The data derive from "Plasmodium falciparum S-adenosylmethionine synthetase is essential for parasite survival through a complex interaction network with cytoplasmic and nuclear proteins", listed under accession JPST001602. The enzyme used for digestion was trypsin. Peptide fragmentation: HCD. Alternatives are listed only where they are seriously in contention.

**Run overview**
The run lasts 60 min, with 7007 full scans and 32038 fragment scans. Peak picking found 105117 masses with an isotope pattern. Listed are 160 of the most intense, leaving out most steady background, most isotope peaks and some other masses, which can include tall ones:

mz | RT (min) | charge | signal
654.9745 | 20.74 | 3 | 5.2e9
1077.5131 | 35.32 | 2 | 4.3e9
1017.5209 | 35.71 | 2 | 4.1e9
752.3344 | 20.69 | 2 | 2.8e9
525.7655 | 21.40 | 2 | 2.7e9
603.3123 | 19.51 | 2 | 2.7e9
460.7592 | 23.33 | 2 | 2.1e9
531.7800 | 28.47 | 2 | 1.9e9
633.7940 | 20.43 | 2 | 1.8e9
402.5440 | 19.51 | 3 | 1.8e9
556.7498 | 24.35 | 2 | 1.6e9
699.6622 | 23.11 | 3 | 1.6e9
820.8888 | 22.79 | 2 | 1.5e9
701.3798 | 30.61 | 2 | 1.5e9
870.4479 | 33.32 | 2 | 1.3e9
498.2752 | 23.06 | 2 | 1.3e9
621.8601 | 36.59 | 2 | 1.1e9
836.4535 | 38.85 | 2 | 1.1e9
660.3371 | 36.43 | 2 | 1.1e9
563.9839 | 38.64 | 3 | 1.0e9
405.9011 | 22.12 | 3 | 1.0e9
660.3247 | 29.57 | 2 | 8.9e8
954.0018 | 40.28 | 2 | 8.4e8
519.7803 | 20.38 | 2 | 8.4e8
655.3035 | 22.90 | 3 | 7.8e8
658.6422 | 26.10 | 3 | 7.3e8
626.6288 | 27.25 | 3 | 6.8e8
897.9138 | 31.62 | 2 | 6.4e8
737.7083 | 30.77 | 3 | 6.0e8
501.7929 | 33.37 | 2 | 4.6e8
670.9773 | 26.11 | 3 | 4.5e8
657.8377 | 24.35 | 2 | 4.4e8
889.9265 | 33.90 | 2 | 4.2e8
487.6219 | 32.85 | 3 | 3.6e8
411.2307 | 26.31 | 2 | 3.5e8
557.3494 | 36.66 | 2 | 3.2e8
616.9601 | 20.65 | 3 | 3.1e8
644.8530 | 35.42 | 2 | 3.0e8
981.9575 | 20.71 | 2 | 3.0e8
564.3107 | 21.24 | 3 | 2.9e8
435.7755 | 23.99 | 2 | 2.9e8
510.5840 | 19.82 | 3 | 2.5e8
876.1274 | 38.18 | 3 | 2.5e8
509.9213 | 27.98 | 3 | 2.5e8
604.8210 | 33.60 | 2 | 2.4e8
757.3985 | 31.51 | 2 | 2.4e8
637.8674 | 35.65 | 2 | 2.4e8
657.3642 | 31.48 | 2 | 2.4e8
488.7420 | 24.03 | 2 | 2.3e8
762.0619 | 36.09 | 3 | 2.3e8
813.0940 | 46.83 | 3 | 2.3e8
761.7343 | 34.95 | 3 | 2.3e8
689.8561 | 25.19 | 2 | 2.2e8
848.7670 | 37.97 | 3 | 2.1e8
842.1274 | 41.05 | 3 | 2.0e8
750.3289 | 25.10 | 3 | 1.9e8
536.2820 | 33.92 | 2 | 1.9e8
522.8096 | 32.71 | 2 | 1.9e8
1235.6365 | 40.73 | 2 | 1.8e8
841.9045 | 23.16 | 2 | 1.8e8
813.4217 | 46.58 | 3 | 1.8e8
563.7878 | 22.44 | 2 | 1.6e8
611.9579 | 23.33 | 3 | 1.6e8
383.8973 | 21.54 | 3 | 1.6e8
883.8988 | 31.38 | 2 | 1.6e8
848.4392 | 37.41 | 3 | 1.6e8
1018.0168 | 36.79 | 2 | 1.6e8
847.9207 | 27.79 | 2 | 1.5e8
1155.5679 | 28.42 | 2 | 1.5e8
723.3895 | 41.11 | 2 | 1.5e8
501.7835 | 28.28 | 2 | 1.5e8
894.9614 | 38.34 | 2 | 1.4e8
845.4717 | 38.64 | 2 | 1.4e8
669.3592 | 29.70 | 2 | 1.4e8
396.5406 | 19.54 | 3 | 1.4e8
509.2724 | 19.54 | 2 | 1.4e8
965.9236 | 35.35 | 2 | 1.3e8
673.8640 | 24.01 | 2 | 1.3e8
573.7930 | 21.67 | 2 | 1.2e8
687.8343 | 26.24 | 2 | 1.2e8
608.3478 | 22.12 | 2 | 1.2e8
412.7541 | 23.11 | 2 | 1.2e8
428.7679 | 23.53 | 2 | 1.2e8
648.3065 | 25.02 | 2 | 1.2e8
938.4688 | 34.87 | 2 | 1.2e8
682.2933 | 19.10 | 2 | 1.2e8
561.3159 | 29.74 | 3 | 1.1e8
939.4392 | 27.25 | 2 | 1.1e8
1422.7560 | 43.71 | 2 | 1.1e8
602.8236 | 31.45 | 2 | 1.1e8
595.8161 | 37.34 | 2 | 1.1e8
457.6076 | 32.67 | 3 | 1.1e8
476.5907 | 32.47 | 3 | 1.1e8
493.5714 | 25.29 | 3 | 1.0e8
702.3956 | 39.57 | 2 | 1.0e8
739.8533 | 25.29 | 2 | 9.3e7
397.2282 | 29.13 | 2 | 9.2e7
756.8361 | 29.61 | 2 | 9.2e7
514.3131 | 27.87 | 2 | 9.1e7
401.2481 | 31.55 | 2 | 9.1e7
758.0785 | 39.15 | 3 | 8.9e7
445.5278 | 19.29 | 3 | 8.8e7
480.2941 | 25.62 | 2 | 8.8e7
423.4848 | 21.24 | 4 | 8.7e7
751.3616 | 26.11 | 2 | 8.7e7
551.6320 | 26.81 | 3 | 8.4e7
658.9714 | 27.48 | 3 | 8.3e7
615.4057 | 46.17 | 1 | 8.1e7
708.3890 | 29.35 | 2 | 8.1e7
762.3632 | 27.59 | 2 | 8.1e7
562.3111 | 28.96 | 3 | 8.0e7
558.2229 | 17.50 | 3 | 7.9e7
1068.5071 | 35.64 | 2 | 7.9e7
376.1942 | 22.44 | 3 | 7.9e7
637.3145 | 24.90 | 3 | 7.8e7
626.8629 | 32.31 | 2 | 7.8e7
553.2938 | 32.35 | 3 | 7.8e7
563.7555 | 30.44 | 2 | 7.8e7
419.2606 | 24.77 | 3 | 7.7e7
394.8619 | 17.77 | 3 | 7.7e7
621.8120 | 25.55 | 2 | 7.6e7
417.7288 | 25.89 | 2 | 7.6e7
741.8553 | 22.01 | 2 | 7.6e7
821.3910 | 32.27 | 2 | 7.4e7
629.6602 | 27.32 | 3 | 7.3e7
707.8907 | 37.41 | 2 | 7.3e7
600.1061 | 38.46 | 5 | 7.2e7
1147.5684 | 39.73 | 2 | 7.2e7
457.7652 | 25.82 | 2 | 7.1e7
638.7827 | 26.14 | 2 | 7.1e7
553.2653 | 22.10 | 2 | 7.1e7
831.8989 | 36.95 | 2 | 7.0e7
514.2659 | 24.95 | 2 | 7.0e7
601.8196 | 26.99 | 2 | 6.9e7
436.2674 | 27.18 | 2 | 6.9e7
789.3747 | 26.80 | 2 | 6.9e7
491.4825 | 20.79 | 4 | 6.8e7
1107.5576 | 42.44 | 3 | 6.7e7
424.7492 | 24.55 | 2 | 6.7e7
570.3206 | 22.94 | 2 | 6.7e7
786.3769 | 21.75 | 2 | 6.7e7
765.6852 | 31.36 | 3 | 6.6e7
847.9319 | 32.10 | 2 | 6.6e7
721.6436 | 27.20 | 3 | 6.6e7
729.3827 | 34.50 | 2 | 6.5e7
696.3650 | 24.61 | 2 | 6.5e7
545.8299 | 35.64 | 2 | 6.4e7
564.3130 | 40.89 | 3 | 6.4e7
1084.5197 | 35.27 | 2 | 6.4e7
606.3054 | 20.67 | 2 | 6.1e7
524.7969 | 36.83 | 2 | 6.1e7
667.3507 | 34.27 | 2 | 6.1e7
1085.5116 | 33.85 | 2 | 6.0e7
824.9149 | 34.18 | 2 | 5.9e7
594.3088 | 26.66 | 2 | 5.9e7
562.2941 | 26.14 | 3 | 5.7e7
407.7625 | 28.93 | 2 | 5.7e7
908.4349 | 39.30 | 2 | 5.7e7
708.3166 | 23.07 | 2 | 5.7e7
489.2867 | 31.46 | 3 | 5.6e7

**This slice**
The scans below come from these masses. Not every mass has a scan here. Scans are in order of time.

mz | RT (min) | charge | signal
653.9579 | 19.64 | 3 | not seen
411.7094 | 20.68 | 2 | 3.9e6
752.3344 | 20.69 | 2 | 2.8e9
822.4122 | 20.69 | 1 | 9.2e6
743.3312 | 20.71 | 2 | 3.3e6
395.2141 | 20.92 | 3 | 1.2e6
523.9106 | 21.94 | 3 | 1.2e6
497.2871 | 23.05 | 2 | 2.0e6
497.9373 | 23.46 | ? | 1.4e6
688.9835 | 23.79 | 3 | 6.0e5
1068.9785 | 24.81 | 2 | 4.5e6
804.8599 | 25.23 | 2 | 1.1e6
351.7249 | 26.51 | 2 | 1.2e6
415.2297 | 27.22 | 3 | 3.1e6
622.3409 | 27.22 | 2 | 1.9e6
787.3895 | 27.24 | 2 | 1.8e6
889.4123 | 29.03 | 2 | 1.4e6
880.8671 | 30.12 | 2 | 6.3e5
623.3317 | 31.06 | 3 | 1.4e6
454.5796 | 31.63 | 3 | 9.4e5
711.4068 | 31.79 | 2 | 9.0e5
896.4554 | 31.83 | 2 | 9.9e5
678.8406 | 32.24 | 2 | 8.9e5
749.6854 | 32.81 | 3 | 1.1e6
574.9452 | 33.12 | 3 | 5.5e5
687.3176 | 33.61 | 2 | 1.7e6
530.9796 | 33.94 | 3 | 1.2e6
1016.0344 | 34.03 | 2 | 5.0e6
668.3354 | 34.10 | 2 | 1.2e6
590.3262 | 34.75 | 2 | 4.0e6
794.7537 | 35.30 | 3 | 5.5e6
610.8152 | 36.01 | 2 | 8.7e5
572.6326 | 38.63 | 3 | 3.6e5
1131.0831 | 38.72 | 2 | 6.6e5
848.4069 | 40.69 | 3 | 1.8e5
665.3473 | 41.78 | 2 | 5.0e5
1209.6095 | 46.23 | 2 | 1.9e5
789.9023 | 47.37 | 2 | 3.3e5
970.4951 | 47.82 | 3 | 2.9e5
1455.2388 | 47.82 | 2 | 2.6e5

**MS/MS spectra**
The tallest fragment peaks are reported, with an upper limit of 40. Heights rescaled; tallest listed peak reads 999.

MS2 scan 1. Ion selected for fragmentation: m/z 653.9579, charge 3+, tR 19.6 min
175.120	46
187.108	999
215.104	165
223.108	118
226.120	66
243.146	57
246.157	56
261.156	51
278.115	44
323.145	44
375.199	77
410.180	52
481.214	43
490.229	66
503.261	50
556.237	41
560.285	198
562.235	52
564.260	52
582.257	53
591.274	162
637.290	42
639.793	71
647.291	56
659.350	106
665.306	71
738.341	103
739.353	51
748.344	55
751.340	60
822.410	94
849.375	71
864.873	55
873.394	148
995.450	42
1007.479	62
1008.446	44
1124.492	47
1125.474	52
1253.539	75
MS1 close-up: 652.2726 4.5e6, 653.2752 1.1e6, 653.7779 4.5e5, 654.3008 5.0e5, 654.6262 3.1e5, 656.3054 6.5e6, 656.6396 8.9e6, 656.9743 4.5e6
Peptide call: DVSYNKEEEQFTDNNK
Confidence: 99%
Other contenders: none
Assignments: a2 at 187.108; b2 at 215.104; y2-H2O at 243.146; y2 at 261.156; int YN at 278.115; y3 at 375.199; b7-NH3^2+ at 410.180; y4 at 490.229; y5 at 591.274; y6 at 738.341; y12^2+ at 748.344; y7-NH3 at 849.375; y14-NH3^2+ at 864.873; y14^2+ at 873.394; y8 at 995.450; y9 at 1124.492; y10 at 1253.539

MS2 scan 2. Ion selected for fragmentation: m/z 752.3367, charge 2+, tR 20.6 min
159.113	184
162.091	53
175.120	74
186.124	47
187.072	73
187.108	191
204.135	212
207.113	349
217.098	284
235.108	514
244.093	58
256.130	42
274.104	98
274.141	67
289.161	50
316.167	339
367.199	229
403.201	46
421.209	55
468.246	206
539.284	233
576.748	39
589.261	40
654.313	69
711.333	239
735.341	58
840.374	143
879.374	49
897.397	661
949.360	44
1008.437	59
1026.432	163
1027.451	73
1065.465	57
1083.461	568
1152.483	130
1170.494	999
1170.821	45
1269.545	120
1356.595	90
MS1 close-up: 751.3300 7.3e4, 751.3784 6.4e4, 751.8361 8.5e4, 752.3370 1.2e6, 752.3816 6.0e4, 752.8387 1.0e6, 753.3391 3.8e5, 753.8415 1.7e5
Peptide call: FSVSGEGEGDATYGK
Confidence: 99%
Other contenders: none
Assignments: y2-H2O at 186.124; int GE at 187.072; y2-NH3 at 187.108; y2 at 204.135; a2 at 207.113; b2-H2O at 217.098; b2 at 235.108; int GEG at 244.093; int SVS-H2O at 256.130; int SGE at 274.104; int SVS at 274.141; b3-H2O at 316.167; y3 at 367.199; b4-H2O at 403.201; b4 at 421.209; y4 at 468.246; y5 at 539.284; y12-H2O^2+ at 576.748; b6-H2O at 589.261; y6 at 654.313; y7 at 711.333; y8 at 840.374; y9 at 897.397; y10-H2O at 1008.437; y10 at 1026.432; y11 at 1083.461; y12-H2O at 1152.483; y12 at 1170.494; y14 at 1356.595

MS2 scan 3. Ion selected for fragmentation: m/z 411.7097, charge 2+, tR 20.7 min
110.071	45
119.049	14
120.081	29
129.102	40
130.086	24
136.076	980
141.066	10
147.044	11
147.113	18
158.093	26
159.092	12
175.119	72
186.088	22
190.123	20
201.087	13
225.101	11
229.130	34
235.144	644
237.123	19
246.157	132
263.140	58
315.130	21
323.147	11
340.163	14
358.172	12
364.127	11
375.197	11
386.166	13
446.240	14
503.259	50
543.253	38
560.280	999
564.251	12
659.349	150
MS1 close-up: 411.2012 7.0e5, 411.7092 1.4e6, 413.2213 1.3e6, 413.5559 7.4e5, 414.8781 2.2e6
Peptide call: YVGGAEAR
Confidence: 99%
Other contenders: none
Assignments: Y immonium at 136.076; y1-NH3 at 158.093; y1 at 175.119; int GGA at 186.088; int AE at 201.087; y2-NH3 at 229.130; a2 at 235.144; y2 at 246.157; b2 at 263.140; int GGAE at 315.130; y3-NH3 at 358.172; y3 at 375.197; y4 at 446.240; y5 at 503.259; y6-NH3 at 543.253; y6 at 560.280; y7 at 659.349

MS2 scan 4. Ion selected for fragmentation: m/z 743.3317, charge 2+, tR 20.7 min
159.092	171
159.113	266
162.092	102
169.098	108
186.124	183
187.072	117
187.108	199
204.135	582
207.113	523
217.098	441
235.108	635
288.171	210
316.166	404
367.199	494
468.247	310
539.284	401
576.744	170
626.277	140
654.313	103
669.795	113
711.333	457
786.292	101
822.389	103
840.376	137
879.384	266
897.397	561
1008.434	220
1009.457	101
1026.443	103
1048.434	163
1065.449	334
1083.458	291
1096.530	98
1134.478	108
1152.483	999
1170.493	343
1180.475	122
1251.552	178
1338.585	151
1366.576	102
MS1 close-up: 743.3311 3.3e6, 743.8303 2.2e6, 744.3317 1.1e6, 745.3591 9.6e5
Against scan 2, this peptide measures about 18.01 Da lighter. Recurring here: scan 2's y4, y5, y6, y7, y8, y9, y10 and y11. Shifted by that mass: scan 2's y12 to 1152.483, y14 to 1338.585.
Peptide call: FSVS[-18.0106]GEGEGDATYGK
Confidence: 75%
Other contenders: FSVSGE[-18.0106]GEGDATYGK (confidence 10%)
Assignments (first sequence): int VS[-18.0106] at 169.098; y2-H2O at 186.124; int GE at 187.072; y2-NH3 at 187.108; y2 at 204.135; a2 at 207.113; b2-H2O at 217.098; b2 at 235.108; b3-H2O at 316.166; y3 at 367.199; y4 at 468.247; y5 at 539.284; y12^2+ at 576.744; y13^2+ at 626.277; y6 at 654.313; y14^2+ at 669.795; y7 at 711.333; y8 at 840.376; y9-H2O at 879.384; y9 at 897.397; y10-H2O at 1008.434; y10 at 1026.443; y11-H2O at 1065.449; y11 at 1083.458; y12-H2O at 1134.478; y12 at 1152.483; y13 at 1251.552; y14 at 1338.585

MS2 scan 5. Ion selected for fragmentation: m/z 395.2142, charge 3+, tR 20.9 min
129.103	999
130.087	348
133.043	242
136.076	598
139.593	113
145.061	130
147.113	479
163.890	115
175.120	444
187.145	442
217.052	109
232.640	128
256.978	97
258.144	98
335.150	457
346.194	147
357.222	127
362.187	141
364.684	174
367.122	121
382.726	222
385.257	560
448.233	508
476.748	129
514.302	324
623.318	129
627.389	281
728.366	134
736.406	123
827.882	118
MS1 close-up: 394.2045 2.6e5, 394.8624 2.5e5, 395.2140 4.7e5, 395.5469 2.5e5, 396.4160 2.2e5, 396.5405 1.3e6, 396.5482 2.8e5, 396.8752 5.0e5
Peptide call: KHELDLIC[+57.0215]R
Confidence: 98%
Other contenders: none
Assignments: C(cam) immonium at 133.043; y1 at 175.120; y2 at 335.150; y3 at 448.233; b5 at 623.318; b6 at 736.406

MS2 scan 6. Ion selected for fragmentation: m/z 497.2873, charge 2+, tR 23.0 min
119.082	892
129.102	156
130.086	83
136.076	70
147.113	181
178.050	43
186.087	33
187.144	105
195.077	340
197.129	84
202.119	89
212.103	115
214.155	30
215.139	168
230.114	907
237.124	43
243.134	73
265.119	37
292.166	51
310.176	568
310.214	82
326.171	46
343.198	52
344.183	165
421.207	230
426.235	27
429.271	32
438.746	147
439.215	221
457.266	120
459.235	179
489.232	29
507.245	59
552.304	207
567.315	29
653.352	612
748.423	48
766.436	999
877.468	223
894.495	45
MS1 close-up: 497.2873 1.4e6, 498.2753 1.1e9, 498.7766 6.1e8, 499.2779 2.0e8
Peptide call: no peptide assigned

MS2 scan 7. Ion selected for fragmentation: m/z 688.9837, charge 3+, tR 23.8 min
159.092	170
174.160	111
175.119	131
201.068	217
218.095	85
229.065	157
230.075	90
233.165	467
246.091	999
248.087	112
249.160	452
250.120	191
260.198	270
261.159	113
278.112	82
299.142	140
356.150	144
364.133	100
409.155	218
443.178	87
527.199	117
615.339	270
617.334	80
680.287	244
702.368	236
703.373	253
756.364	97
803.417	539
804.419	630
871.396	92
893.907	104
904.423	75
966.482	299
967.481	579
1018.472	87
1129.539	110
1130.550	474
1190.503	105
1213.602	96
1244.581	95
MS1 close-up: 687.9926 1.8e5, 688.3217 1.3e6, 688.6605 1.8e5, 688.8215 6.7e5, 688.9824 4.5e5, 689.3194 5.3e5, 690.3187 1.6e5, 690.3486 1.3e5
Peptide call: FITDDNNNNLNYHDDIK
Confidence: 60%
Other contenders: none
Assignments: a2 at 233.165; y2 at 260.198; b2 at 261.159; y7 at 904.423
Likely also present: MNYYTSPEEIK, charge 2, m/z 687.82; its peaks: b2 at 246.091; b3 at 409.155; y5 at 615.339; y6 at 702.368; y7 at 803.417; y8 at 966.482; y9 at 1129.539

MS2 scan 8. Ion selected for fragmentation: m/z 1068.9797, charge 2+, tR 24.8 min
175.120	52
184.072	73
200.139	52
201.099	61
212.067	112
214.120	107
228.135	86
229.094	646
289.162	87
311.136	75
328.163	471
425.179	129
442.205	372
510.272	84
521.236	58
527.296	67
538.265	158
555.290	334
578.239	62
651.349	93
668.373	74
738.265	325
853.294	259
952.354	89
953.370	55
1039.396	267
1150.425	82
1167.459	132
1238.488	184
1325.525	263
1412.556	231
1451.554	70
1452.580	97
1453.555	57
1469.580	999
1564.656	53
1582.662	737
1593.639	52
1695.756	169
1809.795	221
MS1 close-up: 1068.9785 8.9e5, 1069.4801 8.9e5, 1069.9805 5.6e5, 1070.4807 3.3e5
Peptide call: NNVNILGSSAQSVDC[+57.0215]C[+57.0215]ENR
Confidence: 99%
Other contenders: none
Assignments: y1 at 175.120; int NI-CO at 200.139; a2 at 201.099; b2-NH3 at 212.067; int NV at 214.120; int NI at 228.135; b2 at 229.094; y2 at 289.162; b3-NH3 at 311.136; b3 at 328.163; b4-NH3 at 425.179; b4 at 442.205; a5 at 527.296; b5-NH3 at 538.265; b5 at 555.290; y4 at 578.239; b6-NH3 at 651.349; b6 at 668.373; y5 at 738.265; y6 at 853.294; y7 at 952.354; y8 at 1039.396; y9-NH3 at 1150.425; y9 at 1167.459; y10 at 1238.488; y11 at 1325.525; y12 at 1412.556; y13-H2O at 1451.554; y13 at 1469.580; y14-H2O at 1564.656; y14 at 1582.662; y15 at 1695.756; y16 at 1809.795

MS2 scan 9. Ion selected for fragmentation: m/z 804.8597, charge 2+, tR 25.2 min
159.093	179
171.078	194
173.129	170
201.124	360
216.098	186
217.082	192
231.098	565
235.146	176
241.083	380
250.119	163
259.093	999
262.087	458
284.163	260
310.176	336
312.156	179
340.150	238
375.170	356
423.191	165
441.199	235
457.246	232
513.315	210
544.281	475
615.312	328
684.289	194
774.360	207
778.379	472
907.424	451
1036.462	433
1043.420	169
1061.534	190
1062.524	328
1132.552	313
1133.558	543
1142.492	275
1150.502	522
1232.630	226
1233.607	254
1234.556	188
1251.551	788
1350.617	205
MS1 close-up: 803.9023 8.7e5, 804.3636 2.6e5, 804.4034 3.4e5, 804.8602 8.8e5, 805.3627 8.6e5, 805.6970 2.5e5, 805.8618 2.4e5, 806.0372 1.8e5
Peptide call: EEVTNEEYASFYK
Confidence: 99%
Other contenders: none
Assignments: int VT-CO at 173.129; int VT at 201.124; int TN at 216.098; a2 at 231.098; b2-H2O at 241.083; b2 at 259.093; y2 at 310.176; b3-H2O at 340.150; b4-H2O at 441.199; y3 at 457.246; y4 at 544.281; y5 at 615.312; b6-H2O at 684.289; y6 at 778.379; y7 at 907.424; y8 at 1036.462; y9 at 1150.502; y10 at 1251.551; y11 at 1350.617

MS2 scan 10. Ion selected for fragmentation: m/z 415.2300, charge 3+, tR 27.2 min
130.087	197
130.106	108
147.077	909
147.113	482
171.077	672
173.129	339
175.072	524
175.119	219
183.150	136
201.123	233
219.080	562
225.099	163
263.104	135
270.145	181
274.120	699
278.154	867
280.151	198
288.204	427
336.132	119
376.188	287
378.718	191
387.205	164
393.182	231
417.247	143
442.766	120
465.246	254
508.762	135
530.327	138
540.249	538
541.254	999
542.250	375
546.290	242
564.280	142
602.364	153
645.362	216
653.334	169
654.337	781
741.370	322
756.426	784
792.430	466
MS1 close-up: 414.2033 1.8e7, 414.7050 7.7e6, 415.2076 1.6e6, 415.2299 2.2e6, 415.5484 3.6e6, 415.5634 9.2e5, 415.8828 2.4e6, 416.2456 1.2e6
Peptide call: DMIKPIEEIR
Confidence: 99%
Other contenders: none
Assignments: y1 at 175.119; a2 at 219.080; y2 at 288.204; y6^2+ at 378.718; y3 at 417.247; y7^2+ at 442.766; y4 at 546.290; y6 at 756.426

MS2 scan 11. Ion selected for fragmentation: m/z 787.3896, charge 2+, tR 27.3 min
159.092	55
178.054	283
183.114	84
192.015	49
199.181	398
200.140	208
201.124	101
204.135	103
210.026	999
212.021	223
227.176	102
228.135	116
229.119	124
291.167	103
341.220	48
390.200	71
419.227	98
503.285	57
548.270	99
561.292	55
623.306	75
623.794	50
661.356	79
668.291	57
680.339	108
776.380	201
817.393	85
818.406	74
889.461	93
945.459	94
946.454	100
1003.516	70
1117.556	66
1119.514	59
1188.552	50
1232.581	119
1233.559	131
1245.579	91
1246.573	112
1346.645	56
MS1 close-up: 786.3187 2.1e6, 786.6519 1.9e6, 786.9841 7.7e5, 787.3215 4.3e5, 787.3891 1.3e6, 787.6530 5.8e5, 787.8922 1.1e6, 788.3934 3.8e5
Peptide call: LDIDNNIDIEGTNK
Confidence: 99%
Other contenders: none
Assignments: a2 at 201.124; b2 at 229.119; y4 at 419.227; y5 at 548.270; y6 at 661.356; b6-NH3 at 668.291; y7 at 776.380; y8 at 889.461; y9 at 1003.516; y10 at 1117.556; y11 at 1232.581

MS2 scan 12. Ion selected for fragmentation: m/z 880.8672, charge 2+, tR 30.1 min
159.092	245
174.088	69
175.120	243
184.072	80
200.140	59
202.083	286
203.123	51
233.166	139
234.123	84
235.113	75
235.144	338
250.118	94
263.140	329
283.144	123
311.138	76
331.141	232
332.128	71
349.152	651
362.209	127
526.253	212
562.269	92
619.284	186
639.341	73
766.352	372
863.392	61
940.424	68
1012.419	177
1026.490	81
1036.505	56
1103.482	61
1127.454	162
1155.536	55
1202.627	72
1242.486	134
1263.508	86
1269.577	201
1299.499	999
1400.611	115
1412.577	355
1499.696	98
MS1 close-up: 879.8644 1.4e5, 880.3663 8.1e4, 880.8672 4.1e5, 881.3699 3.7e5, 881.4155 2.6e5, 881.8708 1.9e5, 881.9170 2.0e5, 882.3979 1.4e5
Peptide call: NSFIGDDMDFGGNTDR
Confidence: 99%
Other contenders: none
Assignments: a2 at 174.088; y1 at 175.120; b2-H2O at 184.072; b2 at 202.083; b3-H2O at 331.141; b3-NH3 at 332.128; b3 at 349.152; y5 at 562.269; y6 at 619.284; y7 at 766.352; y9 at 1012.419; y10 at 1127.454; y11 at 1242.486; y12 at 1299.499; y13 at 1412.577

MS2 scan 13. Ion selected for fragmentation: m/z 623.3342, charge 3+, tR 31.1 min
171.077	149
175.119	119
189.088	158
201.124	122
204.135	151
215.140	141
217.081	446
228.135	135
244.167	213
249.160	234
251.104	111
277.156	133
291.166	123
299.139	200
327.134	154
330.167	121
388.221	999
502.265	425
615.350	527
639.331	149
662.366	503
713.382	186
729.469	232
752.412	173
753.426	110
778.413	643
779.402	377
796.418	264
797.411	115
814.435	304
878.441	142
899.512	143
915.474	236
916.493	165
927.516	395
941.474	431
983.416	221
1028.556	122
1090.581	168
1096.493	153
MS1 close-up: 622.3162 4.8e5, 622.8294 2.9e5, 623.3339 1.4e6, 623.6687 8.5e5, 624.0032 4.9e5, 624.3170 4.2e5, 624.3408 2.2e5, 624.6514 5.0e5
Peptide call: KLLDNETLYYLNPSGK
Confidence: 99%
Other contenders: none
Assignments: y2 at 204.135; int TL at 215.140; int LN at 228.135; int LY-CO at 249.160; int LY at 277.156; y3 at 291.166; int YY-CO at 299.139; int YY at 327.134; y4 at 388.221; y5 at 502.265; y6 at 615.350; b6 at 713.382; y7 at 778.413; b7-H2O at 796.418; b7-NH3 at 797.411; b7 at 814.435; b8 at 927.516; y8 at 941.474; b9 at 1090.581

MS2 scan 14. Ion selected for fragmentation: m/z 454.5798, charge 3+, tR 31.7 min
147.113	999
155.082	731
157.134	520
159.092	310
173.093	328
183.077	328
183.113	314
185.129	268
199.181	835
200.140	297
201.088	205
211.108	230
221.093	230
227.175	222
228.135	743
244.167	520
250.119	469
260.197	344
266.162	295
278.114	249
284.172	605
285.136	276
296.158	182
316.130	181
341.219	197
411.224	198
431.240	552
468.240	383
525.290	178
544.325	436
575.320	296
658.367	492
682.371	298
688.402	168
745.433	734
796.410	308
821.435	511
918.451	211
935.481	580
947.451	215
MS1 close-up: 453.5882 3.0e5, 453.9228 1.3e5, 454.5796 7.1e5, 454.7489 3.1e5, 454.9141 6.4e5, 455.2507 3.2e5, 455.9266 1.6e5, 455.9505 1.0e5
Peptide call: EALLNYNLFHK
Confidence: 99%
Other contenders: none
Assignments: y1 at 147.113; a2 at 173.093; b2-H2O at 183.077; b2 at 201.088; y2-H2O at 266.162; y2 at 284.172; b3-H2O at 296.158; int LLN at 341.219; y6^2+ at 411.224; y3 at 431.240; y7^2+ at 468.240; y4 at 544.325; y5 at 658.367; y6 at 821.435; y7-NH3 at 918.451; y7 at 935.481

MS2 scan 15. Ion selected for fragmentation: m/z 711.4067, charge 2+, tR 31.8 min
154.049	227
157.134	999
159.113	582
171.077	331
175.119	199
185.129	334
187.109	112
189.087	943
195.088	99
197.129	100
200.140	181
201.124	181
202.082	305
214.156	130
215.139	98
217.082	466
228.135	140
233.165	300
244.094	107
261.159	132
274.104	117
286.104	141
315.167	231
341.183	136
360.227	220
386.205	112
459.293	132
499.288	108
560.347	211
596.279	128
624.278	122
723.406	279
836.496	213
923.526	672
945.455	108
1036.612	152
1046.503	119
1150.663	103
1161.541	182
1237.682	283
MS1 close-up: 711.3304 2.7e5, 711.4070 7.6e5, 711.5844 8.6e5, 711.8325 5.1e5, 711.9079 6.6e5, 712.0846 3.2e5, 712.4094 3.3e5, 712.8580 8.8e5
Peptide call: AISNLSLYTVNVK
Confidence: 99%
Other contenders: none
Assignments: a2 at 157.134; b2 at 185.129; int ISN at 315.167; y3 at 360.227; b4 at 386.205; y4 at 459.293; b5 at 499.288; y5 at 560.347; y6 at 723.406; y7 at 836.496; y8 at 923.526; y9 at 1036.612; y10 at 1150.663; y11 at 1237.682

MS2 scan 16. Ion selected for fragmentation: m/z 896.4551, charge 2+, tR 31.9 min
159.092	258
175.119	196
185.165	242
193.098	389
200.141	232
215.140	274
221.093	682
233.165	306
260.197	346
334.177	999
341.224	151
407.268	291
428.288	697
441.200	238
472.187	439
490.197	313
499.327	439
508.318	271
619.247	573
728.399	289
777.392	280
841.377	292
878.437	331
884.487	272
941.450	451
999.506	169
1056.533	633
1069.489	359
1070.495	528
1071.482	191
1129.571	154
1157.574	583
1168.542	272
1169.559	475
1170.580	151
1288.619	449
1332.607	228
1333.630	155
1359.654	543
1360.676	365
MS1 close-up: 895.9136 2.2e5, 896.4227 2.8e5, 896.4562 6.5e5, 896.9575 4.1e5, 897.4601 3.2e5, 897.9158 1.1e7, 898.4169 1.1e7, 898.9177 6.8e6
Peptide call: GYLVAMTGDGVNDAPALK
Confidence: 99%
Other contenders: none
Assignments: a2 at 193.098; b2 at 221.093; y2 at 260.197; b3 at 334.177; y4 at 428.288; y5 at 499.327; y7 at 728.399; y16-H2O^2+ at 777.392; y9 at 884.487; y10 at 999.506; y11 at 1056.533; y12 at 1157.574; y13 at 1288.619; y14 at 1359.654

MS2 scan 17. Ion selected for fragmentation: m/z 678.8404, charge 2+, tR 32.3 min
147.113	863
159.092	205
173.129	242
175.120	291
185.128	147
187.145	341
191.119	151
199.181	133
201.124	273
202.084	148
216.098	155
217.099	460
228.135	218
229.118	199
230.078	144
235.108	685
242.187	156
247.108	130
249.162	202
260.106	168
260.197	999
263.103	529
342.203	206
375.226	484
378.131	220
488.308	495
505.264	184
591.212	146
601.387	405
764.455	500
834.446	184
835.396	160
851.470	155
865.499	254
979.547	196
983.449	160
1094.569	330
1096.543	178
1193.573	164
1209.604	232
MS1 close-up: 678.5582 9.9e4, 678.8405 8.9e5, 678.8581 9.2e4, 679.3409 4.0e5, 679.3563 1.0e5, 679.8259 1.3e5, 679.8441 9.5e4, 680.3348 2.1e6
Peptide call: FDDNTYIIDIK
Confidence: 99%
Other contenders: none
Assignments: y1 at 147.113; int ID-CO at 201.124; int DN-CO at 202.084; int NT at 216.098; int ID at 229.118; int DN at 230.078; a2 at 235.108; y2-H2O at 242.187; y2 at 260.197; b2 at 263.103; int IID at 342.203; y3 at 375.226; b3 at 378.131; y4 at 488.308; int YIID at 505.264; y5 at 601.387; y6 at 764.455; y7 at 865.499; y8 at 979.547; y9 at 1094.569; y10 at 1209.604

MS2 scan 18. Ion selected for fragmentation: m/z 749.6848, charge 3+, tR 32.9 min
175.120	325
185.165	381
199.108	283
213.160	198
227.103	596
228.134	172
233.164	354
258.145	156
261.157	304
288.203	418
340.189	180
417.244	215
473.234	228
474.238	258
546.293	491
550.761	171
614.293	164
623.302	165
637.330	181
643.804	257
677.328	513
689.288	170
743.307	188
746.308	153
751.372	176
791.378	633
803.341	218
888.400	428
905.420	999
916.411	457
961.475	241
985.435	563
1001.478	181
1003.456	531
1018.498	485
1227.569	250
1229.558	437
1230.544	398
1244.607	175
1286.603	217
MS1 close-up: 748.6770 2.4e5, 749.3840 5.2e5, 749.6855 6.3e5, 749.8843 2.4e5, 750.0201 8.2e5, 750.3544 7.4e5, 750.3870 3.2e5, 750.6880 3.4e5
Peptide call: no reliable match

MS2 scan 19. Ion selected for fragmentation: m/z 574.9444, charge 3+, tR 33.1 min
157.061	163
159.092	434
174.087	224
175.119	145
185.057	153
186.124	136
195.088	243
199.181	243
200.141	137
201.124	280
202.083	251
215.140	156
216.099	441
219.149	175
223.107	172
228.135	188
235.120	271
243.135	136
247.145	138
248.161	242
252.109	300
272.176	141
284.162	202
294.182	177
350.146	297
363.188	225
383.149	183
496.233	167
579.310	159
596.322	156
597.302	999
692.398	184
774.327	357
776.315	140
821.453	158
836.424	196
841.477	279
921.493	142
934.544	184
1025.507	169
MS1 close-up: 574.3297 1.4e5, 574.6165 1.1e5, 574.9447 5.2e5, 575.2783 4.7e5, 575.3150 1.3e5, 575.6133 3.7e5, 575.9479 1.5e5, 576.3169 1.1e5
Peptide call: NHMLYDLSTLEQMK
Confidence: 90%
Other contenders: none
Assignments: b2 at 252.109; b3 at 383.149; b4 at 496.233; b6 at 774.327; y7 at 836.424

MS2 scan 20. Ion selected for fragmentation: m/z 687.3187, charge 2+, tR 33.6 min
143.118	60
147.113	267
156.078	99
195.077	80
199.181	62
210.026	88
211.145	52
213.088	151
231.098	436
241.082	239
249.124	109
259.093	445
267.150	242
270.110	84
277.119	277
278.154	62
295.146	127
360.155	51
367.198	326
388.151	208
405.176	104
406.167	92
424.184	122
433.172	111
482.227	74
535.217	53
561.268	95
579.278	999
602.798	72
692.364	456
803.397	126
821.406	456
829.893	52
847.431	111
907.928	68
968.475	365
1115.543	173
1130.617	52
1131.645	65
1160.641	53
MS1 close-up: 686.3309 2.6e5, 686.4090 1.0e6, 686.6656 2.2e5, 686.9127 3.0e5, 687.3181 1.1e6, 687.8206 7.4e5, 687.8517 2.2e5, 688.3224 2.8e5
Peptide call: EEFFELPDGYK
Confidence: 99%
Other contenders: none
Assignments: y1 at 147.113; int LP at 211.145; int PD at 213.088; a2 at 231.098; b2-H2O at 241.082; int EF-CO at 249.124; b2 at 259.093; int FF-CO at 267.150; int PDG at 270.110; int EF at 277.119; int FF at 295.146; y3 at 367.198; b3-H2O at 388.151; int PDGY at 433.172; y4 at 482.227; b4-H2O at 535.217; y5-H2O at 561.268; y5 at 579.278; y6 at 692.364; y7-H2O at 803.397; y7 at 821.406; y8 at 968.475; y9 at 1115.543

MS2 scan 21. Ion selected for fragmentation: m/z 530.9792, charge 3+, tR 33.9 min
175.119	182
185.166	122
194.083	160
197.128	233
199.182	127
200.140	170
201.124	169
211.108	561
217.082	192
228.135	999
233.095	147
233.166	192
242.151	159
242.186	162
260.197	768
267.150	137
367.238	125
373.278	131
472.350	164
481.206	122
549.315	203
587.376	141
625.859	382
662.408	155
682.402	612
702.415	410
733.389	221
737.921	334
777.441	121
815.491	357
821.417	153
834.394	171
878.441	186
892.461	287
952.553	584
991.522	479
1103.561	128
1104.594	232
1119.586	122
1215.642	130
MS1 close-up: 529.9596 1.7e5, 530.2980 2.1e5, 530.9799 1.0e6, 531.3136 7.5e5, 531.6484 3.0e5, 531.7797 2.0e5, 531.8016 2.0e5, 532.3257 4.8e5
Peptide call: VQLGIQHIDDVILK
Confidence: 99%
Other contenders: none
Assignments: a2 at 200.140; b2-NH3 at 211.108; b2 at 228.135; int QL at 242.151; y2-H2O at 242.186; y2 at 260.197; y3 at 373.278; y4 at 472.350; int HIDD at 481.206; y5 at 587.376; y11^2+ at 625.859; y12^2+ at 682.402; y6 at 702.415; y13-NH3^2+ at 737.921; y7 at 815.491; y8 at 952.553; b10 at 1119.586

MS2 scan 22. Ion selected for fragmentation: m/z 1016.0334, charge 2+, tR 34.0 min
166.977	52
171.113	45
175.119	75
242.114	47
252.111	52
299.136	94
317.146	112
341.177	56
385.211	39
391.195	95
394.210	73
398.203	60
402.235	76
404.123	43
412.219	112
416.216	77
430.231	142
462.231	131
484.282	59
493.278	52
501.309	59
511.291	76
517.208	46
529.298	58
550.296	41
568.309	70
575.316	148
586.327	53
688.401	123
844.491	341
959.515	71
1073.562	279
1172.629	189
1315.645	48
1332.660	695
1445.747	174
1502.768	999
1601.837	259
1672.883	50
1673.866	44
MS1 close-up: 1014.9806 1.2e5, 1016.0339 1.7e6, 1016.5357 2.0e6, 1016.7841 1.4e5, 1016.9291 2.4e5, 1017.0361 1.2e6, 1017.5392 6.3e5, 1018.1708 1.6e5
Peptide call: LGSTAVGIC[+57.0215]VNDGVILASER
Confidence: 99%
Other contenders: none
Assignments: b2 at 171.113; y1 at 175.119; int GSTA at 317.146; int DGVI at 385.211; y3 at 391.195; a5 at 402.235; b5-H2O at 412.219; b5 at 430.231; y4 at 462.231; b6-H2O at 511.291; b6 at 529.298; b7-H2O at 568.309; y5 at 575.316; b7 at 586.327; y6 at 688.401; y8 at 844.491; y9 at 959.515; y10 at 1073.562; y11 at 1172.629; y12-NH3 at 1315.645; y12 at 1332.660; y13 at 1445.747; y14 at 1502.768; y15 at 1601.837; y16 at 1672.883

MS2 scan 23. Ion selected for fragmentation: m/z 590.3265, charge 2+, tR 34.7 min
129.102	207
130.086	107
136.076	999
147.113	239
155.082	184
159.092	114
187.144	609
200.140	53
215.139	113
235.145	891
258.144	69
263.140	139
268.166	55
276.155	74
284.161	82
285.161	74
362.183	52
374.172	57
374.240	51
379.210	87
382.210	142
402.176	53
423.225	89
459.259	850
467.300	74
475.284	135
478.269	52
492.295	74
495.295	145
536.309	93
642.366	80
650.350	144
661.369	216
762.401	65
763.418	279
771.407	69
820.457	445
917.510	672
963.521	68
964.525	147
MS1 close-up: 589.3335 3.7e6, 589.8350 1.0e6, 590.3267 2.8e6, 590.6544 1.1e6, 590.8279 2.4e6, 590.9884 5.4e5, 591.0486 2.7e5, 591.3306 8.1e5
Peptide call: YVPGINLFEK
Confidence: 99%
Other contenders: none
Assignments: y1-H2O at 129.102; y1-NH3 at 130.086; Y immonium at 136.076; y1 at 147.113; int PG at 155.082; a2 at 235.145; y2-H2O at 258.144; b2 at 263.140; int PGI at 268.166; y2 at 276.155; int PGIN at 382.210; y3 at 423.225; y8^2+ at 459.259; int PGINL at 495.295; y4 at 536.309; int PGINLF at 642.366; y5 at 650.350; y7 at 820.457; y8 at 917.510
Likely also present: QLHLPYNEIWTNIK, charge 3, m/z 590.32; its peaks: y3 at 374.240; b3 at 379.210; b4 at 492.295; y5 at 661.369

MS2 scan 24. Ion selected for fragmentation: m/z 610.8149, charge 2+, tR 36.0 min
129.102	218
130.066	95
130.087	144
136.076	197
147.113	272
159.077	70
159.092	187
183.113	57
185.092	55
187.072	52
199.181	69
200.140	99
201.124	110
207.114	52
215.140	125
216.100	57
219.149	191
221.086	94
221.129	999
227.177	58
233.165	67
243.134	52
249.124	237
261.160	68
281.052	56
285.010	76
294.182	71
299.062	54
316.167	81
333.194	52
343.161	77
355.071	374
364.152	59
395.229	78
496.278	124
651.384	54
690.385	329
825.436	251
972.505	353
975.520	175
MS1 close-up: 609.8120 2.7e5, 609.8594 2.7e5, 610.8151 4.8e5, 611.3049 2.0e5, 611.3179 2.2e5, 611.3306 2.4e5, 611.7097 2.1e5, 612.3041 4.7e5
Peptide call: TFFSEITTFK
Confidence: 99%
Other contenders: none
Assignments: y1-H2O at 129.102; y1-NH3 at 130.087; y1 at 147.113; int IT at 215.140; a2 at 221.129; int EI at 243.134; b2 at 249.124; y2 at 294.182; int FSE at 364.152; y3 at 395.229; y4 at 496.278; y7 at 825.436; y8 at 972.505

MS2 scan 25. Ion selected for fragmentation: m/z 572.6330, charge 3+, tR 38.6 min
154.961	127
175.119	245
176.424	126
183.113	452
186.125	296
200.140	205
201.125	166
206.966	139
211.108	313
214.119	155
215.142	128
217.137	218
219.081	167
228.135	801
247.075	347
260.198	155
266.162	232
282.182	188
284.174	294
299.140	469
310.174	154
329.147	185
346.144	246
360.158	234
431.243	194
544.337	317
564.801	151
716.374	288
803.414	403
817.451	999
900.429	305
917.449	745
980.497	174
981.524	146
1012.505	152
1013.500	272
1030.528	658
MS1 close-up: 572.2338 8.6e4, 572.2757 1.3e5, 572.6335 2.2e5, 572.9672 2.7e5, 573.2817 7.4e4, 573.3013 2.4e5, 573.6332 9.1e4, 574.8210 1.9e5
Peptide call: LNVDMILNSGDLFHK
Confidence: 99%
Other contenders: none
Assignments: int NV-CO at 186.125; a2 at 200.140; b2-NH3 at 211.108; int NV at 214.119; int DM-CO at 219.081; b2 at 228.135; int DM at 247.075; y2-H2O at 266.162; y2 at 284.174; b3-NH3 at 310.174; int NVD at 329.147; int VDM at 346.144; int DMI at 360.158; y3 at 431.243; y6 at 716.374; y7 at 803.414; y8-NH3 at 900.429; y8 at 917.449; y9-H2O at 1012.505; y9-NH3 at 1013.500; y9 at 1030.528

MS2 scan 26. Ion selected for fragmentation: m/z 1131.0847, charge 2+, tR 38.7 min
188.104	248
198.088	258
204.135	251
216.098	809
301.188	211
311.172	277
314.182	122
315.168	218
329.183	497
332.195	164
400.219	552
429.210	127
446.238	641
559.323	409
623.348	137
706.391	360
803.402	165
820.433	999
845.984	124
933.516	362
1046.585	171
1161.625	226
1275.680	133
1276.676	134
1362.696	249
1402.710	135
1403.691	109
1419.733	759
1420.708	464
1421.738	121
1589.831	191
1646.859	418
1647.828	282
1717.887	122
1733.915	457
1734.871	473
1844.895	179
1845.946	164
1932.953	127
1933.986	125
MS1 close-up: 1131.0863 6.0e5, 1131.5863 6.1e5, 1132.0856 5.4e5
Peptide call: NTLAQSGGLGSNDLINFLNQGK
Confidence: 99%
Other contenders: none
Assignments: a2 at 188.104; b2-H2O at 198.088; y2 at 204.135; b2 at 216.098; a3 at 301.188; b3-H2O at 311.172; y3-H2O at 314.182; y3-NH3 at 315.168; b3 at 329.183; y3 at 332.195; b4 at 400.219; y4-NH3 at 429.210; y4 at 446.238; y5 at 559.323; y6 at 706.391; y7-NH3 at 803.402; y7 at 820.433; y8 at 933.516; y9 at 1046.585; y10 at 1161.625; y11 at 1275.680; y11 iso1 at 1276.676; y12 at 1362.696; y13-NH3 at 1402.710; y13 at 1419.733; y15 at 1589.831; y16 at 1646.859; y17 at 1733.915; y18-NH3 at 1844.895; y19 at 1932.953

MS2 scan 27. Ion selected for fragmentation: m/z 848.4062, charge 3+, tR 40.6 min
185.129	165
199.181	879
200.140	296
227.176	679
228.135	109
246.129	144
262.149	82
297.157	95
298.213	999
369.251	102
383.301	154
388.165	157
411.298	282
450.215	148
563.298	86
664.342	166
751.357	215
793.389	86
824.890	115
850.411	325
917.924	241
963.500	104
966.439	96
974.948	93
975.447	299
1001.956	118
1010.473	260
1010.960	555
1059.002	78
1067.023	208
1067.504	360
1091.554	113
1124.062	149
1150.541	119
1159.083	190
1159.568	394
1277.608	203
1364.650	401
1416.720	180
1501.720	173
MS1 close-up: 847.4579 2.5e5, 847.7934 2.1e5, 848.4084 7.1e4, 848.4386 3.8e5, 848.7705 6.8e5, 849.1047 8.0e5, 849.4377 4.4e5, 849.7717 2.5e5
Peptide call: NIC[+57.0215]IYGGSFDPITYAHEMVLDK
Confidence: 60%
Other contenders: none
Assignments: a2 at 200.140; b2 at 228.135; b3 at 388.165; y12 at 1416.720

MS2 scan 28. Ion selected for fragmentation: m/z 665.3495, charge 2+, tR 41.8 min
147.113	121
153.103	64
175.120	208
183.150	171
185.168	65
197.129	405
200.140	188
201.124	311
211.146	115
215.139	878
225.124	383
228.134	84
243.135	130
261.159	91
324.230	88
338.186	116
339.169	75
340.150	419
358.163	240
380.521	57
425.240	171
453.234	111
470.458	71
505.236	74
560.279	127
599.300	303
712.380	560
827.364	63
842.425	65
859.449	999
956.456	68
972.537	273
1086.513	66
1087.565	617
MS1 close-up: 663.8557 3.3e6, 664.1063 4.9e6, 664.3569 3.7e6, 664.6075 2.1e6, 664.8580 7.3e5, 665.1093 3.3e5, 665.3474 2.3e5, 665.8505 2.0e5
Peptide call: EIDIFLNFYR
Confidence: 99%
Other contenders: none
Assignments: y1 at 175.120; int LN-CO at 200.140; a2 at 215.139; b2-H2O at 225.124; int LN at 228.134; b2 at 243.135; int IF at 261.159; y2 at 338.186; b3-H2O at 340.150; b3 at 358.163; b4-H2O at 453.234; y4 at 599.300; y5 at 712.380; y6-NH3 at 842.425; y6 at 859.449; y7 at 972.537; y8 at 1087.565

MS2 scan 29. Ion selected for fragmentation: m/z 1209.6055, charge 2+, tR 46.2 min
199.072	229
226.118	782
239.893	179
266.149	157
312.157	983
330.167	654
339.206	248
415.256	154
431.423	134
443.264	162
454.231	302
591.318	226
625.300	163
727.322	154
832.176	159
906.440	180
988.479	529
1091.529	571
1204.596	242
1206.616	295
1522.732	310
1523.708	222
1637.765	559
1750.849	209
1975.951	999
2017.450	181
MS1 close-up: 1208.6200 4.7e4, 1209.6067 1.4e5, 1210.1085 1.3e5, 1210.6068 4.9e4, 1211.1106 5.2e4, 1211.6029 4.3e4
Peptide call: ESLIPQIDGNFIGQWEMEALK
Confidence: 90%
Other contenders: none
Assignments: b2-H2O at 199.072; int PQ at 226.118; b3-H2O at 312.157; b3 at 330.167; int IPQ at 339.206; int PQID at 454.231; y5 at 591.318; y7 at 906.440; y17^2+ at 988.479; y9 at 1091.529; y10 at 1204.596; y13 at 1522.732; y14 at 1637.765; y15 at 1750.849; y17 at 1975.951

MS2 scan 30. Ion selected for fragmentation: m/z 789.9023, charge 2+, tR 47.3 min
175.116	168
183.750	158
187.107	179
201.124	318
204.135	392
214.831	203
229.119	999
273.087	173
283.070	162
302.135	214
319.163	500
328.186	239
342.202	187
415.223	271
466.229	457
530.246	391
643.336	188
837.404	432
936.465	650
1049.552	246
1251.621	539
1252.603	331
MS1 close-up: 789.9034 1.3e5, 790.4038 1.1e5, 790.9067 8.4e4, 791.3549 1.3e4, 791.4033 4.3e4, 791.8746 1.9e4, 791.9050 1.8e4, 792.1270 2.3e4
Peptide call: IDVSDLVEEIFN[+0.9840]GK
Confidence: 98%
Other contenders: none
Assignments: y2-NH3 at 187.107; a2 at 201.124; y2 at 204.135; b2 at 229.119; y3-NH3 at 302.135; y3 at 319.163; b3 at 328.186; int LVE at 342.202; b4 at 415.223; y4 at 466.229; b5 at 530.246; b6 at 643.336; y7 at 837.404; y8 at 936.465; y9 at 1049.552; y11 at 1251.621

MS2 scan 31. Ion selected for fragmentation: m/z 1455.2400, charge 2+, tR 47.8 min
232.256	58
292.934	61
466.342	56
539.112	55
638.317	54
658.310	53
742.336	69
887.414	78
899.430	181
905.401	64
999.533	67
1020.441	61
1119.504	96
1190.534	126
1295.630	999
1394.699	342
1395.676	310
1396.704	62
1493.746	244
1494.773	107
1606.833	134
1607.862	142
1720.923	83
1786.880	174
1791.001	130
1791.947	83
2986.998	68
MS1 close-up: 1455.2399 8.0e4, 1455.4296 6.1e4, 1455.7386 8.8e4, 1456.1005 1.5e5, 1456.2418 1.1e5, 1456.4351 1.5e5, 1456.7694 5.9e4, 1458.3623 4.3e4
Peptide call: N[+0.9840]MITGTSQADVALLVVPAEVGGFEGAFSK
Confidence: 80%
Other contenders: none
Assignments: y6 at 638.317; y9 at 899.430; b9 at 905.401; b10 at 1020.441; b11 at 1119.504; b12 at 1190.534; y13 at 1295.630; y14 at 1394.699; y15 at 1493.746; y16 at 1606.833; y18 at 1791.001

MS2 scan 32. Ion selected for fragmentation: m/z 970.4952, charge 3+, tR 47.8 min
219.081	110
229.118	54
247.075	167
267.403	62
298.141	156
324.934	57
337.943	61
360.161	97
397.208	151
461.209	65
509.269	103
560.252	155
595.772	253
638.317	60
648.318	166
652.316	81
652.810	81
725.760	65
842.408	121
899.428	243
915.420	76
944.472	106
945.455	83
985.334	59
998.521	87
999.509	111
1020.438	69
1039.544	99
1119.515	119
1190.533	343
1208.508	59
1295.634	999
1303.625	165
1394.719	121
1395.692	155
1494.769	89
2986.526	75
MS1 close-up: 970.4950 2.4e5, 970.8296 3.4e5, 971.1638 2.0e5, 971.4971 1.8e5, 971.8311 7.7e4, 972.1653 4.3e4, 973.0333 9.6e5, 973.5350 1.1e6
Peptide call: N[+0.9840]MITGTSQADVALLVVPAEVGGFEGAFSK
Confidence: 90%
Other contenders: none
Assignments: a2 at 219.081; int EV at 229.118; b2 at 247.075; int PAE at 298.141; b3 at 360.161; int VPAE at 397.208; b4 at 461.209; y5 at 509.269; y6 at 638.317; y13^2+ at 648.318; y8 at 842.408; y9 at 899.428; b10 at 1020.438; b11 at 1119.515; b12 at 1190.533; y13 at 1295.634; b13 at 1303.625

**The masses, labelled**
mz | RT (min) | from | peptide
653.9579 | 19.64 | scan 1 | DVSYNKEEEQFTDNNK
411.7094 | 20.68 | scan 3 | YVGGAEAR
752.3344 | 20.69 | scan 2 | FSVSGEGEGDATYGK
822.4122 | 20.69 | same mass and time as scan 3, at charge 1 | YVGGAEAR
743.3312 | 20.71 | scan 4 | FSVS[-18.0106]GEGEGDATYGK (site uncertain)
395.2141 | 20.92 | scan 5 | KHELDLIC[+57.0215]R
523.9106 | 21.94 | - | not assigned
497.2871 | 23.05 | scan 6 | not assigned
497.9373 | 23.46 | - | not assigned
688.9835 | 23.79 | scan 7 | FITDDNNNNLNYHDDIK (uncertain)
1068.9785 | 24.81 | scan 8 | NNVNILGSSAQSVDC[+57.0215]C[+57.0215]ENR
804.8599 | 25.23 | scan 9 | EEVTNEEYASFYK
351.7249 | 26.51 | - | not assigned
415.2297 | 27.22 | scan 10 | DMIKPIEEIR
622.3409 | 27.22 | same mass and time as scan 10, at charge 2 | DMIKPIEEIR
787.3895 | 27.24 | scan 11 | LDIDNNIDIEGTNK
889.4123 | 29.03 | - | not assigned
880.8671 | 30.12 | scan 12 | NSFIGDDMDFGGNTDR
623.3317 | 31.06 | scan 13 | KLLDNETLYYLNPSGK
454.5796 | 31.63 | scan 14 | EALLNYNLFHK
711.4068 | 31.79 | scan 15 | AISNLSLYTVNVK
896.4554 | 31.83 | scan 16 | GYLVAMTGDGVNDAPALK
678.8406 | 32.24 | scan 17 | FDDNTYIIDIK
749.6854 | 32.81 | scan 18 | not assigned
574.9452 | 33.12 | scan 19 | NHMLYDLSTLEQMK
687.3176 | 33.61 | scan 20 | EEFFELPDGYK
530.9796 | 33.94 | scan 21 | VQLGIQHIDDVILK
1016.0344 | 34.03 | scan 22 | LGSTAVGIC[+57.0215]VNDGVILASER
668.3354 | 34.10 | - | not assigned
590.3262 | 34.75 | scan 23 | YVPGINLFEK
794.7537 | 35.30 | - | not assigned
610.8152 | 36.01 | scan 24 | TFFSEITTFK
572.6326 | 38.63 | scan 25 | LNVDMILNSGDLFHK
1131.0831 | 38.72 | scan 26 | NTLAQSGGLGSNDLINFLNQGK
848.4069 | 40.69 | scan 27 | NIC[+57.0215]IYGGSFDPITYAHEMVLDK (uncertain)
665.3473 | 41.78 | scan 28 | EIDIFLNFYR
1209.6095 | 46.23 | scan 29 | ESLIPQIDGNFIGQWEMEALK
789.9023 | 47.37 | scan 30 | IDVSDLVEEIFN[+0.9840]GK
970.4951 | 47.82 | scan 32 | N[+0.9840]MITGTSQADVALLVVPAEVGGFEGAFSK
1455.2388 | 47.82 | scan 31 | N[+0.9840]MITGTSQADVALLVVPAEVGGFEGAFSK (uncertain)